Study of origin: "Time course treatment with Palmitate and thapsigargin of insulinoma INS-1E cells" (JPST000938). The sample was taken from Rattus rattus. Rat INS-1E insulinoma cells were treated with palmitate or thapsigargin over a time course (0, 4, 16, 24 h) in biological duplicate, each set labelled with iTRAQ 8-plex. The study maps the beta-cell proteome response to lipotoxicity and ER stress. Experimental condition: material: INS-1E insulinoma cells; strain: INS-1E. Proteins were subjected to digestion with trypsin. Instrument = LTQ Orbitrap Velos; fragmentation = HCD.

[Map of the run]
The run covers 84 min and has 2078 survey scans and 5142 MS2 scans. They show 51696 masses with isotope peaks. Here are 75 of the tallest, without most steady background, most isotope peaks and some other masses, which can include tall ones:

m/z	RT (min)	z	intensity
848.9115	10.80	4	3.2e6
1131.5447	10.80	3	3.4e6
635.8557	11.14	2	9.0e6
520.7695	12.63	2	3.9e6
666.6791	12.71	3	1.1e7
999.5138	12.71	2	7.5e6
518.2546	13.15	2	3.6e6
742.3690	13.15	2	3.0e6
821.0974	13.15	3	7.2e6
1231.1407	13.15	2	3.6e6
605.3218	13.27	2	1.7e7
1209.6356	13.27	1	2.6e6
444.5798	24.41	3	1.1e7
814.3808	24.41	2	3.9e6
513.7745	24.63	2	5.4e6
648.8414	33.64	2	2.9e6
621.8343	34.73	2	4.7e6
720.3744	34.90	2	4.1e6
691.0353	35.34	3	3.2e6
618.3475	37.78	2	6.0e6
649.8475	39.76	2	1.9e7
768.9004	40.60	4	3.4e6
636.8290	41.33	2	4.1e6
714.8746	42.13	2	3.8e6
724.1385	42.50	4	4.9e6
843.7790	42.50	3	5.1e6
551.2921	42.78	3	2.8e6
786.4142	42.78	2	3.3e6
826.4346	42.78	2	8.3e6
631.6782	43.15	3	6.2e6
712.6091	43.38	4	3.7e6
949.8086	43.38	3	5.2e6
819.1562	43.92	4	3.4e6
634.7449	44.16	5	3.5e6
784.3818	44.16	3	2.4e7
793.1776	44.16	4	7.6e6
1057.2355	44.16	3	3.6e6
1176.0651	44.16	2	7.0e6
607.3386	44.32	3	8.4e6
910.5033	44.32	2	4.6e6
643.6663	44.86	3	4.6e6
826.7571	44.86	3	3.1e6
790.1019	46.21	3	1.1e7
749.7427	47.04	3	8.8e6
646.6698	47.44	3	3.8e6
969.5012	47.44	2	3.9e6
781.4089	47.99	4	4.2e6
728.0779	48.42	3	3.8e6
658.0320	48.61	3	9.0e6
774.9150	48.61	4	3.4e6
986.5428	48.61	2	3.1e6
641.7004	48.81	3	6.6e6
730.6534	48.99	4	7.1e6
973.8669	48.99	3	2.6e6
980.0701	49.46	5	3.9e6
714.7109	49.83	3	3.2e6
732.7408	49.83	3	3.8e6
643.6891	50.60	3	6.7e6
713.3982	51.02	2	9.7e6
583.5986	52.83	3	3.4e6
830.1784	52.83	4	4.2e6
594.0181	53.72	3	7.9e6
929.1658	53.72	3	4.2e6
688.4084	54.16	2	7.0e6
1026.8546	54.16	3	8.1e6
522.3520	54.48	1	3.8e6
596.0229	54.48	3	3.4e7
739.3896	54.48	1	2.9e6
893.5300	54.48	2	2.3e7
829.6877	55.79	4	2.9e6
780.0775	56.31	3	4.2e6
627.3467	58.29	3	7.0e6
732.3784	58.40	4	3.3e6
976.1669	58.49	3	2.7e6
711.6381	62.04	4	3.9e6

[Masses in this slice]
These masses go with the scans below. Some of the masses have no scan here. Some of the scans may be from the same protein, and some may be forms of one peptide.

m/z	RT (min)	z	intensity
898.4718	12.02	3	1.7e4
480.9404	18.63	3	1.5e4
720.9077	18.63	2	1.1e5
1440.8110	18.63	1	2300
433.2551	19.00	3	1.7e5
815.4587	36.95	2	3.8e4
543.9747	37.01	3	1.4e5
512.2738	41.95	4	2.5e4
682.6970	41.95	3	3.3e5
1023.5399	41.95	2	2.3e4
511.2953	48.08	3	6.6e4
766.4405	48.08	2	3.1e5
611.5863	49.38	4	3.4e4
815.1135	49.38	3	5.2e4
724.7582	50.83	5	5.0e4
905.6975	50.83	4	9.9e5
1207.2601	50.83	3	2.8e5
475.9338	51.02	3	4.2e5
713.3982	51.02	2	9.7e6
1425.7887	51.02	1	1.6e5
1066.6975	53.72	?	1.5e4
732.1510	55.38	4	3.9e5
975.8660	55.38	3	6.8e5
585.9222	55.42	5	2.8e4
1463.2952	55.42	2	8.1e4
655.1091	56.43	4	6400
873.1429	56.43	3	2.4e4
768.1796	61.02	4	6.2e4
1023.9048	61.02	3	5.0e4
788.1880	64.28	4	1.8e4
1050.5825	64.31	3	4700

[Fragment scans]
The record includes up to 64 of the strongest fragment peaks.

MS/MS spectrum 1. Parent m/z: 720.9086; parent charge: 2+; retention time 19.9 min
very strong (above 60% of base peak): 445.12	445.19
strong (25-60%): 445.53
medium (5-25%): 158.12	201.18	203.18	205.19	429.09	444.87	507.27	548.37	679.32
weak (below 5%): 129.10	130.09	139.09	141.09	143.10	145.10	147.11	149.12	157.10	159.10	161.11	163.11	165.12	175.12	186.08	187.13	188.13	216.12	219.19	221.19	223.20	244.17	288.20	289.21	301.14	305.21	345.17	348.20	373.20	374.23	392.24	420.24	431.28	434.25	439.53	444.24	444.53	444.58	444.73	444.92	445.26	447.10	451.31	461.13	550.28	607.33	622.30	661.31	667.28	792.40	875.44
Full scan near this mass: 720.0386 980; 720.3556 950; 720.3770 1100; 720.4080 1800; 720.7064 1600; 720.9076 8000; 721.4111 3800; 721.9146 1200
Best match: (itraq8)-DQPFTILFR
P(correct): 0.90
Marked peaks:
175.12  y1
305.21  whole tag
392.24  a1
420.24  b1
548.37  y4
792.40  b4
875.44  b5-H2O

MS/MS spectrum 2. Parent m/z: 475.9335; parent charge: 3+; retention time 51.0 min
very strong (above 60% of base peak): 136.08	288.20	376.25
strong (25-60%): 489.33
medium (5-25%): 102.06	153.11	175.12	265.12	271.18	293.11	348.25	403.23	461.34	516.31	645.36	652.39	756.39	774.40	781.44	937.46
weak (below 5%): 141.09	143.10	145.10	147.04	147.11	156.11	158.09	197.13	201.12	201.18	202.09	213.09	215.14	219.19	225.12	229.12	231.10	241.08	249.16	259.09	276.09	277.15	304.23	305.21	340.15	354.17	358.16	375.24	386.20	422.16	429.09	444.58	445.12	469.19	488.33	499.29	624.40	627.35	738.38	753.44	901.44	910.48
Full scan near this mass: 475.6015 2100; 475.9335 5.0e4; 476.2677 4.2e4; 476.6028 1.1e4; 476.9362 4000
Best match: (itraq8)-ALYEELDLR
P(correct): 0.99
Marked peaks:
102.06  imm(E)
136.08  imm(Y)
158.09  y1-NH3
175.12  y1
201.12  int. LD-CO
229.12  int. LD
231.10  int. EE-CO
241.08  int. EE-H2O
249.16  int. LY-CO
259.09  int. EE
265.12  int. YE-CO
271.18  y2-NH3
277.15  int. LY
288.20  y2
293.11  int. YE
305.21  whole tag
340.15  int. ELD-H2O
348.25  a1
358.16  int. ELD
376.25  b1
386.20  y3-NH3
403.23  y3
422.16  int. YEE
461.34  a2
489.33  b2
499.29  y4-NH3
516.31  y4
624.40  a3
627.35  y5-H2O
645.36  y5
652.39  b3
753.44  a4
756.39  y6-H2O
774.40  y6
781.44  b4
910.48  b5
937.46  y7

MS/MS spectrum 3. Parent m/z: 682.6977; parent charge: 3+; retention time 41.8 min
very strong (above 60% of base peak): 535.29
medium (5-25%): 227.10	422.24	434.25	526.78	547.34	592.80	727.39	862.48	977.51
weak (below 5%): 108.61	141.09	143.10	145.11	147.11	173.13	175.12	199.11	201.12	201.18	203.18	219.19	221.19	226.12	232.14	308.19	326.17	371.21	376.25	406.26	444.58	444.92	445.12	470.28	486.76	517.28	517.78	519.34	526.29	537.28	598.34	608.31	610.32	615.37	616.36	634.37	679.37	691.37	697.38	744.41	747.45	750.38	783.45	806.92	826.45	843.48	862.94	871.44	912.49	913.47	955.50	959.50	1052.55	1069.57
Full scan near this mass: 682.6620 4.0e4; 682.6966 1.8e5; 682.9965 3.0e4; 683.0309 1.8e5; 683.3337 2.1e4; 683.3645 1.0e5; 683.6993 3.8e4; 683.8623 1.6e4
Best match: (itraq8)-ELSLDDPEVEQVRGR
P(correct): 0.99
Marked peaks:
173.13  int. LS-CO
175.12  y1
199.11  int. PE-CO
201.12  int. LS
227.10  int. PE
232.14  y2
308.19  y5++
326.17  int. PEV
371.21  y3-NH3
406.26  a1
422.24  y7++
434.25  b1
470.28  y4-NH3
486.76  y8++
519.34  a2
526.29  y9-H2O++
526.78  y9-NH3++
535.29  y9++
547.34  b2
592.80  y10++
598.34  y5-NH3
615.37  y5
616.36  b3-H2O
634.37  b3
727.39  y6-NH3
744.41  y6
747.45  b4
750.38  y13++
806.92  y14++
826.45  y7-NH3
843.48  y7
862.48  b5
955.50  y8-NH3
959.50  b6-H2O
977.51  b6
1052.55  y9-NH3
1069.57  y9

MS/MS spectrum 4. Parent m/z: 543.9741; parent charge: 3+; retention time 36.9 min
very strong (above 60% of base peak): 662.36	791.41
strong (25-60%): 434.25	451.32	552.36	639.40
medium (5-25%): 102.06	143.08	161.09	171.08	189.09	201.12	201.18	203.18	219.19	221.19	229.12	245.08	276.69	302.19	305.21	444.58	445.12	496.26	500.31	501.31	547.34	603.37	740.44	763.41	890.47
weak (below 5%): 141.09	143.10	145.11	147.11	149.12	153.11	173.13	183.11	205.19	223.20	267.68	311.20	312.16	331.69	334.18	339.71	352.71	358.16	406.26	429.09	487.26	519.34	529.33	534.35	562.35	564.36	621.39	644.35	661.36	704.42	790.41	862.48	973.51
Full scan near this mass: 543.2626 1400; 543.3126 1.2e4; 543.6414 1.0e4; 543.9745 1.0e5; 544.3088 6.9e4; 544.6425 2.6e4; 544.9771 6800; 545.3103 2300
Best match: (itraq8)-ELDEVTSTK(itraq8)
P(correct): 0.99
Marked peaks:
102.06  imm(E)
161.09  int. TS-CO
171.08  int. TS-H2O
173.13  int. VT-CO
183.11  int. VT-H2O
189.09  int. TS
201.12  int. VT
229.12  int. LD
245.08  int. DE
267.68  y2-H2O++
276.69  y2++
305.21  whole tag
311.20  y3-H2O++
358.16  int. LDE
406.26  a1
434.25  b1
451.32  y1
519.34  a2
529.33  b2-H2O
534.35  y2-H2O
547.34  b2
552.36  y2
621.39  y3-H2O
639.40  y3
644.35  b3-H2O
662.36  b3
740.44  y4
763.41  a4
791.41  b4
862.48  a5
890.47  b5
973.51  b6-H2O

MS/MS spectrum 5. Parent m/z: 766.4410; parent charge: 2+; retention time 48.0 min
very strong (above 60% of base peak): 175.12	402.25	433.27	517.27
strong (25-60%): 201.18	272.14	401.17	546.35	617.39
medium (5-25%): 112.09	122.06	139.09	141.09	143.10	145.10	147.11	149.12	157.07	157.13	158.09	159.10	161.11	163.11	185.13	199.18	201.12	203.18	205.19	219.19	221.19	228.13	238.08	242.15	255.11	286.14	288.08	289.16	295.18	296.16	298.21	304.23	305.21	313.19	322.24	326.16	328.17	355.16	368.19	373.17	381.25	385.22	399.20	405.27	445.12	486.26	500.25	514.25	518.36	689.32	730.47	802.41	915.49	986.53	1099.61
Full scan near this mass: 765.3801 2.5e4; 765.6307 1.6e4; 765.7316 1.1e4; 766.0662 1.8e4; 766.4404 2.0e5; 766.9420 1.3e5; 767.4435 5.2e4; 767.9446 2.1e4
Best match: (itraq8)-QLALIGDDINR
P(correct): 0.99
Marked peaks:
112.09  imm(R-NH3)
157.13  int. LA-CO
158.09  y1-NH3
175.12  y1
185.13  int. LA
228.13  int. IN
272.14  y2-NH3
286.14  int. IGD
288.08  int. GDD
289.16  y2
298.21  int. LAL
305.21  whole tag
385.22  y3-NH3
401.17  int. IGDD
402.25  y3
405.27  a1
433.27  b1
500.25  y4-NH3
517.27  y4
518.36  a2
546.35  b2
617.39  b3
689.32  y6
730.47  b4
802.41  y7
915.49  y8
986.53  y9
1099.61  y10

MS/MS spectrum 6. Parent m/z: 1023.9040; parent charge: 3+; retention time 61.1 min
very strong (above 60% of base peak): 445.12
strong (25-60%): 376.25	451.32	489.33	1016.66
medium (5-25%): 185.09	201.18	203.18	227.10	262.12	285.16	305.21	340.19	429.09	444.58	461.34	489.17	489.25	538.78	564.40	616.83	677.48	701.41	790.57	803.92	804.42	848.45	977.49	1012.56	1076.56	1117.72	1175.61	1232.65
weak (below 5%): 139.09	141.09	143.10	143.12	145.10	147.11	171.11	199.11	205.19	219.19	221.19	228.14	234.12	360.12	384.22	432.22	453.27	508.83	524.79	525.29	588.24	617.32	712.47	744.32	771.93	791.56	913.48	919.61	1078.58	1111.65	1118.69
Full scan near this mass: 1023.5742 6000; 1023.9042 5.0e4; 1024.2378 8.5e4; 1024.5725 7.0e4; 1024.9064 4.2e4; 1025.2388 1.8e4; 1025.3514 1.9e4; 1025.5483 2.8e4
Best match: (itraq8)-ALPDM(ox)EVVGLNFSSATTPELLLK(itraq8)
P(correct): 0.99
Marked peaks:
143.12  int. GL-CO
171.11  int. GL
199.11  int. TP
227.10  int. PE
228.14  int. LN
234.12  int. NF-CO
262.12  int. NF
285.16  int. GLN
305.21  whole tag
340.19  int. PEL
360.12  int. PDM(ox)
376.25  b1
384.22  int. VGLN
432.22  int. GLNF
451.32  y1
453.27  int. PELL
461.34  a2
489.17  int. PDM(ox)E
489.33  b2
508.83  y6++
564.40  y2
588.24  int. PDM(ox)EV
677.48  y3
701.41  b4
790.57  y4
791.56  y4 13C
848.45  b5
913.48  b6-CH4SO
919.61  y5
977.49  b6
1012.56  b7-CH4SO
1016.66  y6
1076.56  b7
1117.72  y7
1175.61  b8
1232.65  b9

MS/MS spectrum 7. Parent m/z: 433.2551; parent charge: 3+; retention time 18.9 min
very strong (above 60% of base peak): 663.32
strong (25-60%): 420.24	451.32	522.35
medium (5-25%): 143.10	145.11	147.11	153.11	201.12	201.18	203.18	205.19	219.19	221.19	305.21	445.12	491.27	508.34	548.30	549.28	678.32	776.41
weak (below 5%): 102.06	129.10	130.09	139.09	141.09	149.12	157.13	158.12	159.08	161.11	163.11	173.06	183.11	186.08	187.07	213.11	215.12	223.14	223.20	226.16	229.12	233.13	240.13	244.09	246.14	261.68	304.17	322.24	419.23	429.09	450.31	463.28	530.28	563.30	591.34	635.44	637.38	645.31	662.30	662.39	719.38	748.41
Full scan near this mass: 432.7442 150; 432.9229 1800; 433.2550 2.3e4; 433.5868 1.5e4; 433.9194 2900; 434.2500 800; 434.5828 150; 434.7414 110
Best match: (itraq8)-DAGDLAK(itraq8)
P(correct): 0.99
Marked peaks:
173.06  int. GD
201.12  int. DL-CO
226.16  y1++
229.12  int. DL
244.09  int. AGD
261.68  y2++
305.21  whole tag
420.24  b1
451.32  y1
463.28  a2
491.27  b2
522.35  y2
530.28  b3-H2O
548.30  b3
635.44  y3
645.31  b4-H2O
663.32  b4
748.41  a5
776.41  b5

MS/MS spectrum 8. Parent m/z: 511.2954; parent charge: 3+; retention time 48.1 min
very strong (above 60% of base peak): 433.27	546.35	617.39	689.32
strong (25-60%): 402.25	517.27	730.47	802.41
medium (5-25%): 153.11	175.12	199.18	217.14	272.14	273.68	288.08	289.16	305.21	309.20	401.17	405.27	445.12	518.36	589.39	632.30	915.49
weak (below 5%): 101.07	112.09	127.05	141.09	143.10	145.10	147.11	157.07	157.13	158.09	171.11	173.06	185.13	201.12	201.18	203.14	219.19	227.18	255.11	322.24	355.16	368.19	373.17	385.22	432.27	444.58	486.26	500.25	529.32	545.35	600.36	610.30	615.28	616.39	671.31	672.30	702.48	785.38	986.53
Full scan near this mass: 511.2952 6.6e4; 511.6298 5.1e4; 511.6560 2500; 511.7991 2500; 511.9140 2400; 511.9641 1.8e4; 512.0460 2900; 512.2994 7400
Same neutral mass as scan 5, in a different charge state and at about the same time. Recurring here: scan 5's y1, y2, y3, y4, y6, y7, y8 and y9.
Best match: (itraq8)-QLALIGDDINR
P(correct): 0.99
Marked peaks:
101.07  imm(Q)
112.09  imm(R-NH3)
157.13  int. LA-CO
158.09  y1-NH3
171.11  int. IG
173.06  int. GD
175.12  y1
185.13  int. LA
199.18  int. LI-CO
227.18  int. LI
272.14  y2-NH3
288.08  int. GDD
289.16  y2
305.21  whole tag
385.22  y3-NH3
401.17  int. IGDD
402.25  y3
405.27  a1
433.27  b1
500.25  y4-NH3
517.27  y4
518.36  a2
529.32  b2-NH3
546.35  b2
589.39  a3
600.36  b3-NH3
615.28  y5-NH3
617.39  b3
632.30  y5
671.31  y6-H2O
672.30  y6-NH3
689.32  y6
702.48  a4
730.47  b4
785.38  y7-NH3
802.41  y7
915.49  y8
986.53  y9

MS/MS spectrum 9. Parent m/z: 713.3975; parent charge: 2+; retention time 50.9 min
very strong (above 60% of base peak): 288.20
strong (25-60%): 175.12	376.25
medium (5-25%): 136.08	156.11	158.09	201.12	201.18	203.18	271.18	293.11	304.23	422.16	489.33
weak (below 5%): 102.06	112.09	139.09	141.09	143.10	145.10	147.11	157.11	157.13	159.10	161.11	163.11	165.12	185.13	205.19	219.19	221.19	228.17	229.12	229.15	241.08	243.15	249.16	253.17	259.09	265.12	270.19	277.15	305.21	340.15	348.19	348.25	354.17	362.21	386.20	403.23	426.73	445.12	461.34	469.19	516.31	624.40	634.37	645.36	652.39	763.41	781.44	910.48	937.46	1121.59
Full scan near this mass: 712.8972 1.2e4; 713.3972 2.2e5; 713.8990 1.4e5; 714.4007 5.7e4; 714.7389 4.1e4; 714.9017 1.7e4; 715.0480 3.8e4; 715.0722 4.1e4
Same neutral mass as scan 2, at another charge and at about the same time. Shared peaks include that scan's b4, b5, y1, y2, y3, y4, y5 and y7.
Best match: (itraq8)-ALYEELDLR
P(correct): 0.99
Marked peaks:
102.06  imm(E)
112.09  imm(R-NH3)
136.08  imm(Y)
157.11  y1-H2O
158.09  y1-NH3
175.12  y1
201.12  int. LD-CO
229.12  int. LD
241.08  int. EE-H2O
249.16  int. LY-CO
259.09  int. EE
265.12  int. YE-CO
270.19  y2-H2O
271.18  y2-NH3
277.15  int. LY
288.20  y2
293.11  int. YE
305.21  whole tag
348.25  a1
376.25  b1
386.20  y3-NH3
403.23  y3
422.16  int. YEE
461.34  a2
489.33  b2
516.31  y4
624.40  a3
645.36  y5
652.39  b3
781.44  b4
910.48  b5
937.46  y7

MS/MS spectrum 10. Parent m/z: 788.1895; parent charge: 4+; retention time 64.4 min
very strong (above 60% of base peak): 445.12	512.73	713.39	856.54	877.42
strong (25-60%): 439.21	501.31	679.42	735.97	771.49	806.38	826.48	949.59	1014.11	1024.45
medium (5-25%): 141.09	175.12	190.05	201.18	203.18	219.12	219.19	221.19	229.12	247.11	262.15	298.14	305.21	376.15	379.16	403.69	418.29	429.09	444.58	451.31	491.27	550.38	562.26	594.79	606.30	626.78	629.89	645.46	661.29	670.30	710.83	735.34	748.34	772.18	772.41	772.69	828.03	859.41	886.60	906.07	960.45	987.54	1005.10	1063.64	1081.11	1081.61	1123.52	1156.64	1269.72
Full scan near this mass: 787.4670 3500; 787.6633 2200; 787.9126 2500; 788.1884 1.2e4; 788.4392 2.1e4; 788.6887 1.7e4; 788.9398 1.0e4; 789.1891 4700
Best match: (itraq8)-GEDEAAM(ox)VESVGLALVK(itraq8)LPDVLNR
P(correct): 0.99
Marked peaks:
175.12  y1
219.12  int. M(ox)V-CO
229.12  int. VE
247.11  int. M(ox)V
305.21  whole tag
376.15  int. M(ox)VE
491.27  b2
501.31  y4
606.30  b3
629.89  y8++
645.46  int. LVK(itraq8)
679.42  y9++
713.39  y6
735.34  b4
735.97  y10++
771.49  y11++
772.18  precursor-CH4SO++++
806.38  b5
826.48  y7
828.03  y12++
856.54  y13++
859.41  b6-H2O
877.42  b6
906.07  y14++
949.59  y15++
960.45  b7-CH4SO
1005.10  y16-H2O++
1014.11  y16++
1024.45  b7
1063.64  y17++
1123.52  b8

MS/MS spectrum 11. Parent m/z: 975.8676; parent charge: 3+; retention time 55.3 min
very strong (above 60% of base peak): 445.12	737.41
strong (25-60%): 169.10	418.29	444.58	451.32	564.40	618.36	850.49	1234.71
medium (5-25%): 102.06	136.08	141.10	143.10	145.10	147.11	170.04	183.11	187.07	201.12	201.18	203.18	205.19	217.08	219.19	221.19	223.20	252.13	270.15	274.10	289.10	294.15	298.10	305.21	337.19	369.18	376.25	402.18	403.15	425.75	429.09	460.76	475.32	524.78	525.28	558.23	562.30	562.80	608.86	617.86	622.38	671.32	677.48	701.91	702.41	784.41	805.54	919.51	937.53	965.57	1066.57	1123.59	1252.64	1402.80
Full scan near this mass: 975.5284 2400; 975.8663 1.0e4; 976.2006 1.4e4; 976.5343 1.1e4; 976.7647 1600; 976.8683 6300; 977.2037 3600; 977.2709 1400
Best match: (itraq8)-LGFDISEGEVTAPAPATC(cam)QILK(itraq8)
P(correct): 0.99
Marked peaks:
102.06  imm(E)
141.10  int. AP-CO
169.10  int. AP
183.11  int. IS-H2O
187.07  int. EG
201.12  int. IS
217.08  int. SE
252.13  int. TAP-H2O
270.15  int. TAP
274.10  int. SEG
289.10  int. C(cam)Q
305.21  whole tag
337.19  int. APAP
402.18  int. C(cam)QI
403.15  int. SEGE
418.29  b1
451.32  y1
475.32  b2
558.23  int. PATC(cam)Q
564.40  y2
608.86  y8-H2O++
617.86  y8++
618.36  y8++ 13C
622.38  b3
671.32  int. PATC(cam)QI
677.48  y3
701.91  y10++
702.41  y10++ 13C
737.41  b4
805.54  y4
850.49  b5
919.51  b6-H2O
937.53  b6
965.57  y5
1066.57  b7
1123.59  b8
1234.71  y8
1252.64  b9
1402.80  y10

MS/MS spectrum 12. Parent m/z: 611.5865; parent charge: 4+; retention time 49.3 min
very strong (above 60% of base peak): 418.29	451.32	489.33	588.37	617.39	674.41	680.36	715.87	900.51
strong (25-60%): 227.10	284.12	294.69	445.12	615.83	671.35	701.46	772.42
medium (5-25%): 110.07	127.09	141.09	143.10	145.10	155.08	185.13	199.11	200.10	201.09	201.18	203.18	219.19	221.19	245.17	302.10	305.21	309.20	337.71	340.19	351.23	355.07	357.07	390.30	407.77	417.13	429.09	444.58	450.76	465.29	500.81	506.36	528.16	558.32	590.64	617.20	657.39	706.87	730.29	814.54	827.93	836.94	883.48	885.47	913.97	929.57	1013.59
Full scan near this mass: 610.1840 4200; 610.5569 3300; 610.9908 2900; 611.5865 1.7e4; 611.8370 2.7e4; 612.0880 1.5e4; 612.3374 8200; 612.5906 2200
Best match: (itraq8)-LAQGPELAEDDADLLHK(itraq8)
P(correct): 0.99
Marked peaks:
110.07  imm(H)
127.09  int. GP-CO
155.08  int. GP
185.13  int. LA
199.11  int. PE-CO
200.10  int. AQ
201.09  int. AE
227.10  int. PE
284.12  int. GPE
294.69  y2++
302.10  int. DDA
305.21  whole tag
340.19  int. PEL
351.23  y3++
390.30  a1
407.77  y4++
417.13  int. DDAD
418.29  b1
451.32  y1
465.29  y5++
489.33  b2
500.81  y6++
558.32  y7++
588.37  y2
590.64  y13+++
615.83  y8++
617.39  b3
657.39  b4-NH3
671.35  y9-H2O++
674.41  b4
680.36  y9++
701.46  y3
706.87  y10-H2O++
715.87  y10++
772.42  y11++
814.54  y4
827.93  y12-H2O++
836.94  y12++
883.48  b6-NH3
885.47  y13++
900.51  b6
913.97  y14++
929.57  y5
1013.59  b7

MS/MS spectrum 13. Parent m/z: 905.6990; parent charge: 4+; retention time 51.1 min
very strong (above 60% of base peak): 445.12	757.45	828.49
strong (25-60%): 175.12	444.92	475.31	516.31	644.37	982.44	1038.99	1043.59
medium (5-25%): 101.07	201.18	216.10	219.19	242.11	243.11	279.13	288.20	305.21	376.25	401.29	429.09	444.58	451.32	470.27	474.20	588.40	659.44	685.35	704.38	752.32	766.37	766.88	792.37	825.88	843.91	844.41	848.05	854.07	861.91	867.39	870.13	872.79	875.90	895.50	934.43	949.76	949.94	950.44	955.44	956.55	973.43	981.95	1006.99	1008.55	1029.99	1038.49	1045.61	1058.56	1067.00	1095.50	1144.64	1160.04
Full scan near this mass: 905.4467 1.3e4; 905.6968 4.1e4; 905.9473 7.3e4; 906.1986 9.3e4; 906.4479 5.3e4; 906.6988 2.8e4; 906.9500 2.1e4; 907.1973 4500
Best match: (itraq8)-AVLASM(ox)DNENM(ox)HTPDIGGQGTTSQAIQDIIR
P(correct): 0.99
Marked peaks:
101.07  imm(Q)
175.12  y1
216.10  int. SQ
243.11  int. GGQ
288.20  y2
305.21  whole tag
376.25  b1
401.29  y3
470.27  y8-NH3++
475.31  b2
516.31  y4
588.40  b3
644.37  y5
659.44  b4
757.45  y6
828.49  y7
867.39  b13-NH3++
875.90  b13++
956.55  y8
973.43  b15-NH3++
981.95  b15++
982.44  b15++ 13C
1038.49  b16++
1038.99  b16++ 13C
1043.59  y9
1058.56  b8-CH4SO
1067.00  b17++
1095.50  b18++
1144.64  y10

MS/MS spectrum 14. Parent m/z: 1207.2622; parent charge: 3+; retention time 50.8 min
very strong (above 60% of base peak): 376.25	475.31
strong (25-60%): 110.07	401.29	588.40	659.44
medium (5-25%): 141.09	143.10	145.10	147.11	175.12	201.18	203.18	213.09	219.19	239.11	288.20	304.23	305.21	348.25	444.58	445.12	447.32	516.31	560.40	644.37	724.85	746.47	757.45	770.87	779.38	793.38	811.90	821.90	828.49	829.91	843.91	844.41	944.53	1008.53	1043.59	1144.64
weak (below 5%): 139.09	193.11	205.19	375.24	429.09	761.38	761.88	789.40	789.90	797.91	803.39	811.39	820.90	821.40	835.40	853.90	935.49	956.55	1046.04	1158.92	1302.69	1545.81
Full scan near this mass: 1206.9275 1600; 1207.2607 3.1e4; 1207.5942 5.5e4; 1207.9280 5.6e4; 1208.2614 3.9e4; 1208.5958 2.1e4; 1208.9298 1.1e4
Same neutral mass as scan 13, at another charge and at about the same time. Recurring here: scan 13's y3, y4, y5, y6, y7, y8, y9 and y10.
Best match: (itraq8)-AVLASM(ox)DNENM(ox)HTPDIGGQGTTSQAIQDIIR
P(correct): 0.99
Marked peaks:
110.07  imm(H)
175.12  y1
213.09  int. PD
239.11  int. HT
288.20  y2
305.21  whole tag
348.25  a1
376.25  b1
401.29  y3
447.32  a2
475.31  b2
516.31  y4
560.40  a3
588.40  b3
644.37  y5
659.44  b4
746.47  b5
757.45  y6
828.49  y7
935.49  y18++
944.53  b7-CH4SO
956.55  y8
1008.53  b7
1043.59  y9
1046.04  y20-NH3++
1144.64  y10
1302.69  y12

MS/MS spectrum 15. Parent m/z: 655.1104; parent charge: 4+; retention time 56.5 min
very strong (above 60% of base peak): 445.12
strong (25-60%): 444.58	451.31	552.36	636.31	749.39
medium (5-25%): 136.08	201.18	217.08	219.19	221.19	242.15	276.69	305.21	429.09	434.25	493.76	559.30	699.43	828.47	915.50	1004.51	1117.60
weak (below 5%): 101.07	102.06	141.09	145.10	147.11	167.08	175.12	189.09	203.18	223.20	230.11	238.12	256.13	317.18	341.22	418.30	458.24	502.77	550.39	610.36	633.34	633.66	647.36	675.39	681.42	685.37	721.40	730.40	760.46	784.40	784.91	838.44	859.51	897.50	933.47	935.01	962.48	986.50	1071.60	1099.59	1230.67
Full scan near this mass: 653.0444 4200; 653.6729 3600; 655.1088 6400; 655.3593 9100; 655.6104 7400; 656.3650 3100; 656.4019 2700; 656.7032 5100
Best match: (itraq8)-ESDLPSAILQTSGVSEFTK(itraq8)
P(correct): 0.99
Marked peaks:
101.07  imm(Q)
102.06  imm(E)
189.09  int. TS
217.08  int. SE
230.11  int. QT
238.12  int. PSA-H2O
242.15  int. LQ
256.13  int. PSA
276.69  y2++
305.21  whole tag
341.22  y3-H2O++
434.25  b1
451.31  y1
552.36  y2
610.36  int. PSAILQ
636.31  b3
681.42  y3-H2O
685.37  y10-H2O++
699.43  y3
721.40  a4
749.39  b4
828.47  y4
897.50  y5-H2O
915.50  y5
933.47  b6
935.01  y15++
986.50  b7-H2O
1004.51  b7
1071.60  y7
1099.59  b8-H2O
1117.60  b8
1230.67  b9

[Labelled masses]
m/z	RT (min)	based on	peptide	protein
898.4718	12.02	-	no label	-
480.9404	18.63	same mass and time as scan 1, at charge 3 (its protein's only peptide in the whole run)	(itraq8)-DQPFTILFR	Fbln5 (rests on one peptide)
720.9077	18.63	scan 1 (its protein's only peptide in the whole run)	(itraq8)-DQPFTILFR	Fbln5 (rests on one peptide)
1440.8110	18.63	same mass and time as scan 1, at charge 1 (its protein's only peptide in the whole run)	(itraq8)-DQPFTILFR	Fbln5 (rests on one peptide)
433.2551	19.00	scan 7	(itraq8)-DAGDLAK(itraq8)	Mtrex
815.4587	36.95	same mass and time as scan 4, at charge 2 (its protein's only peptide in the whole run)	(itraq8)-ELDEVTSTK(itraq8)	Gcc2 (rests on one peptide)
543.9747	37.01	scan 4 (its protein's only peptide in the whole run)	(itraq8)-ELDEVTSTK(itraq8)	Gcc2 (rests on one peptide)
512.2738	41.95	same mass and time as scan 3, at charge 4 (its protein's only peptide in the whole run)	(itraq8)-ELSLDDPEVEQVRGR	Aarsd1 (rests on one peptide)
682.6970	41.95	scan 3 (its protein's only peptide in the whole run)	(itraq8)-ELSLDDPEVEQVRGR	Aarsd1 (rests on one peptide)
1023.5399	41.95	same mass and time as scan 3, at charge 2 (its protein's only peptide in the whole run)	(itraq8)-ELSLDDPEVEQVRGR	Aarsd1 (rests on one peptide)
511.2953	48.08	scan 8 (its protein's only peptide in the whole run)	(itraq8)-QLALIGDDINR	Bak1 (rests on one peptide)
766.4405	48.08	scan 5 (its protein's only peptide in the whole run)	(itraq8)-QLALIGDDINR	Bak1 (rests on one peptide)
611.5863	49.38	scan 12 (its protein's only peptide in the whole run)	(itraq8)-LAQGPELAEDDADLLHK(itraq8)	Wasf1 (rests on one peptide)
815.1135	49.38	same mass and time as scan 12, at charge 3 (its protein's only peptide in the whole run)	(itraq8)-LAQGPELAEDDADLLHK(itraq8)	Wasf1 (rests on one peptide)
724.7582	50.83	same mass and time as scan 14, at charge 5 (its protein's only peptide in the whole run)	(itraq8)-AVLASM(ox)DNENM(ox)HTPDIGGQGTTSQAIQDIIR	Idh3g (rests on one peptide)
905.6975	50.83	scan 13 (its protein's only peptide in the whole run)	(itraq8)-AVLASM(ox)DNENM(ox)HTPDIGGQGTTSQAIQDIIR	Idh3g (rests on one peptide)
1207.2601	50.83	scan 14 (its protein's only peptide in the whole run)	(itraq8)-AVLASM(ox)DNENM(ox)HTPDIGGQGTTSQAIQDIIR	Idh3g (rests on one peptide)
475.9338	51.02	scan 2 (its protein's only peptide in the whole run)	(itraq8)-ALYEELDLR	Fdps (rests on one peptide)
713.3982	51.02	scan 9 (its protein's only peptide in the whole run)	(itraq8)-ALYEELDLR	Fdps (rests on one peptide)
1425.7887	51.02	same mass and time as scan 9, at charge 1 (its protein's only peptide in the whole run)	(itraq8)-ALYEELDLR	Fdps (rests on one peptide)
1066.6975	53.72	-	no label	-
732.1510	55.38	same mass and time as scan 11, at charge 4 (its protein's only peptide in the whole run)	(itraq8)-LGFDISEGEVTAPAPATC(cam)QILK(itraq8)	Lhpp (rests on one peptide)
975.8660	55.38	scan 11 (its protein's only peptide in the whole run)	(itraq8)-LGFDISEGEVTAPAPATC(cam)QILK(itraq8)	Lhpp (rests on one peptide)
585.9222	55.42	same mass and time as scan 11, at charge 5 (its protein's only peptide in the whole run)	(itraq8)-LGFDISEGEVTAPAPATC(cam)QILK(itraq8)	Lhpp (rests on one peptide)
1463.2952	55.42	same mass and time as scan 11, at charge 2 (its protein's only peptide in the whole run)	(itraq8)-LGFDISEGEVTAPAPATC(cam)QILK(itraq8)	Lhpp (rests on one peptide)
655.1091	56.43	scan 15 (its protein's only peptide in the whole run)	(itraq8)-ESDLPSAILQTSGVSEFTK(itraq8)	Cdc5l (rests on one peptide)
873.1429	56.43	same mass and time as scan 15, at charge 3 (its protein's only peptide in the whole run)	(itraq8)-ESDLPSAILQTSGVSEFTK(itraq8)	Cdc5l (rests on one peptide)
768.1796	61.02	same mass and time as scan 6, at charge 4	(itraq8)-ALPDM(ox)EVVGLNFSSATTPELLLK(itraq8)	Dync1h1
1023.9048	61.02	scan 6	(itraq8)-ALPDM(ox)EVVGLNFSSATTPELLLK(itraq8)	Dync1h1
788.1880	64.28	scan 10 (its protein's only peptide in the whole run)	(itraq8)-GEDEAAM(ox)VESVGLALVK(itraq8)LPDVLNR	Gne (rests on one peptide)
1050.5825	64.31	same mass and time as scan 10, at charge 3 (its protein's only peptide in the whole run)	(itraq8)-GEDEAAM(ox)VESVGLALVK(itraq8)LPDVLNR	Gne (rests on one peptide)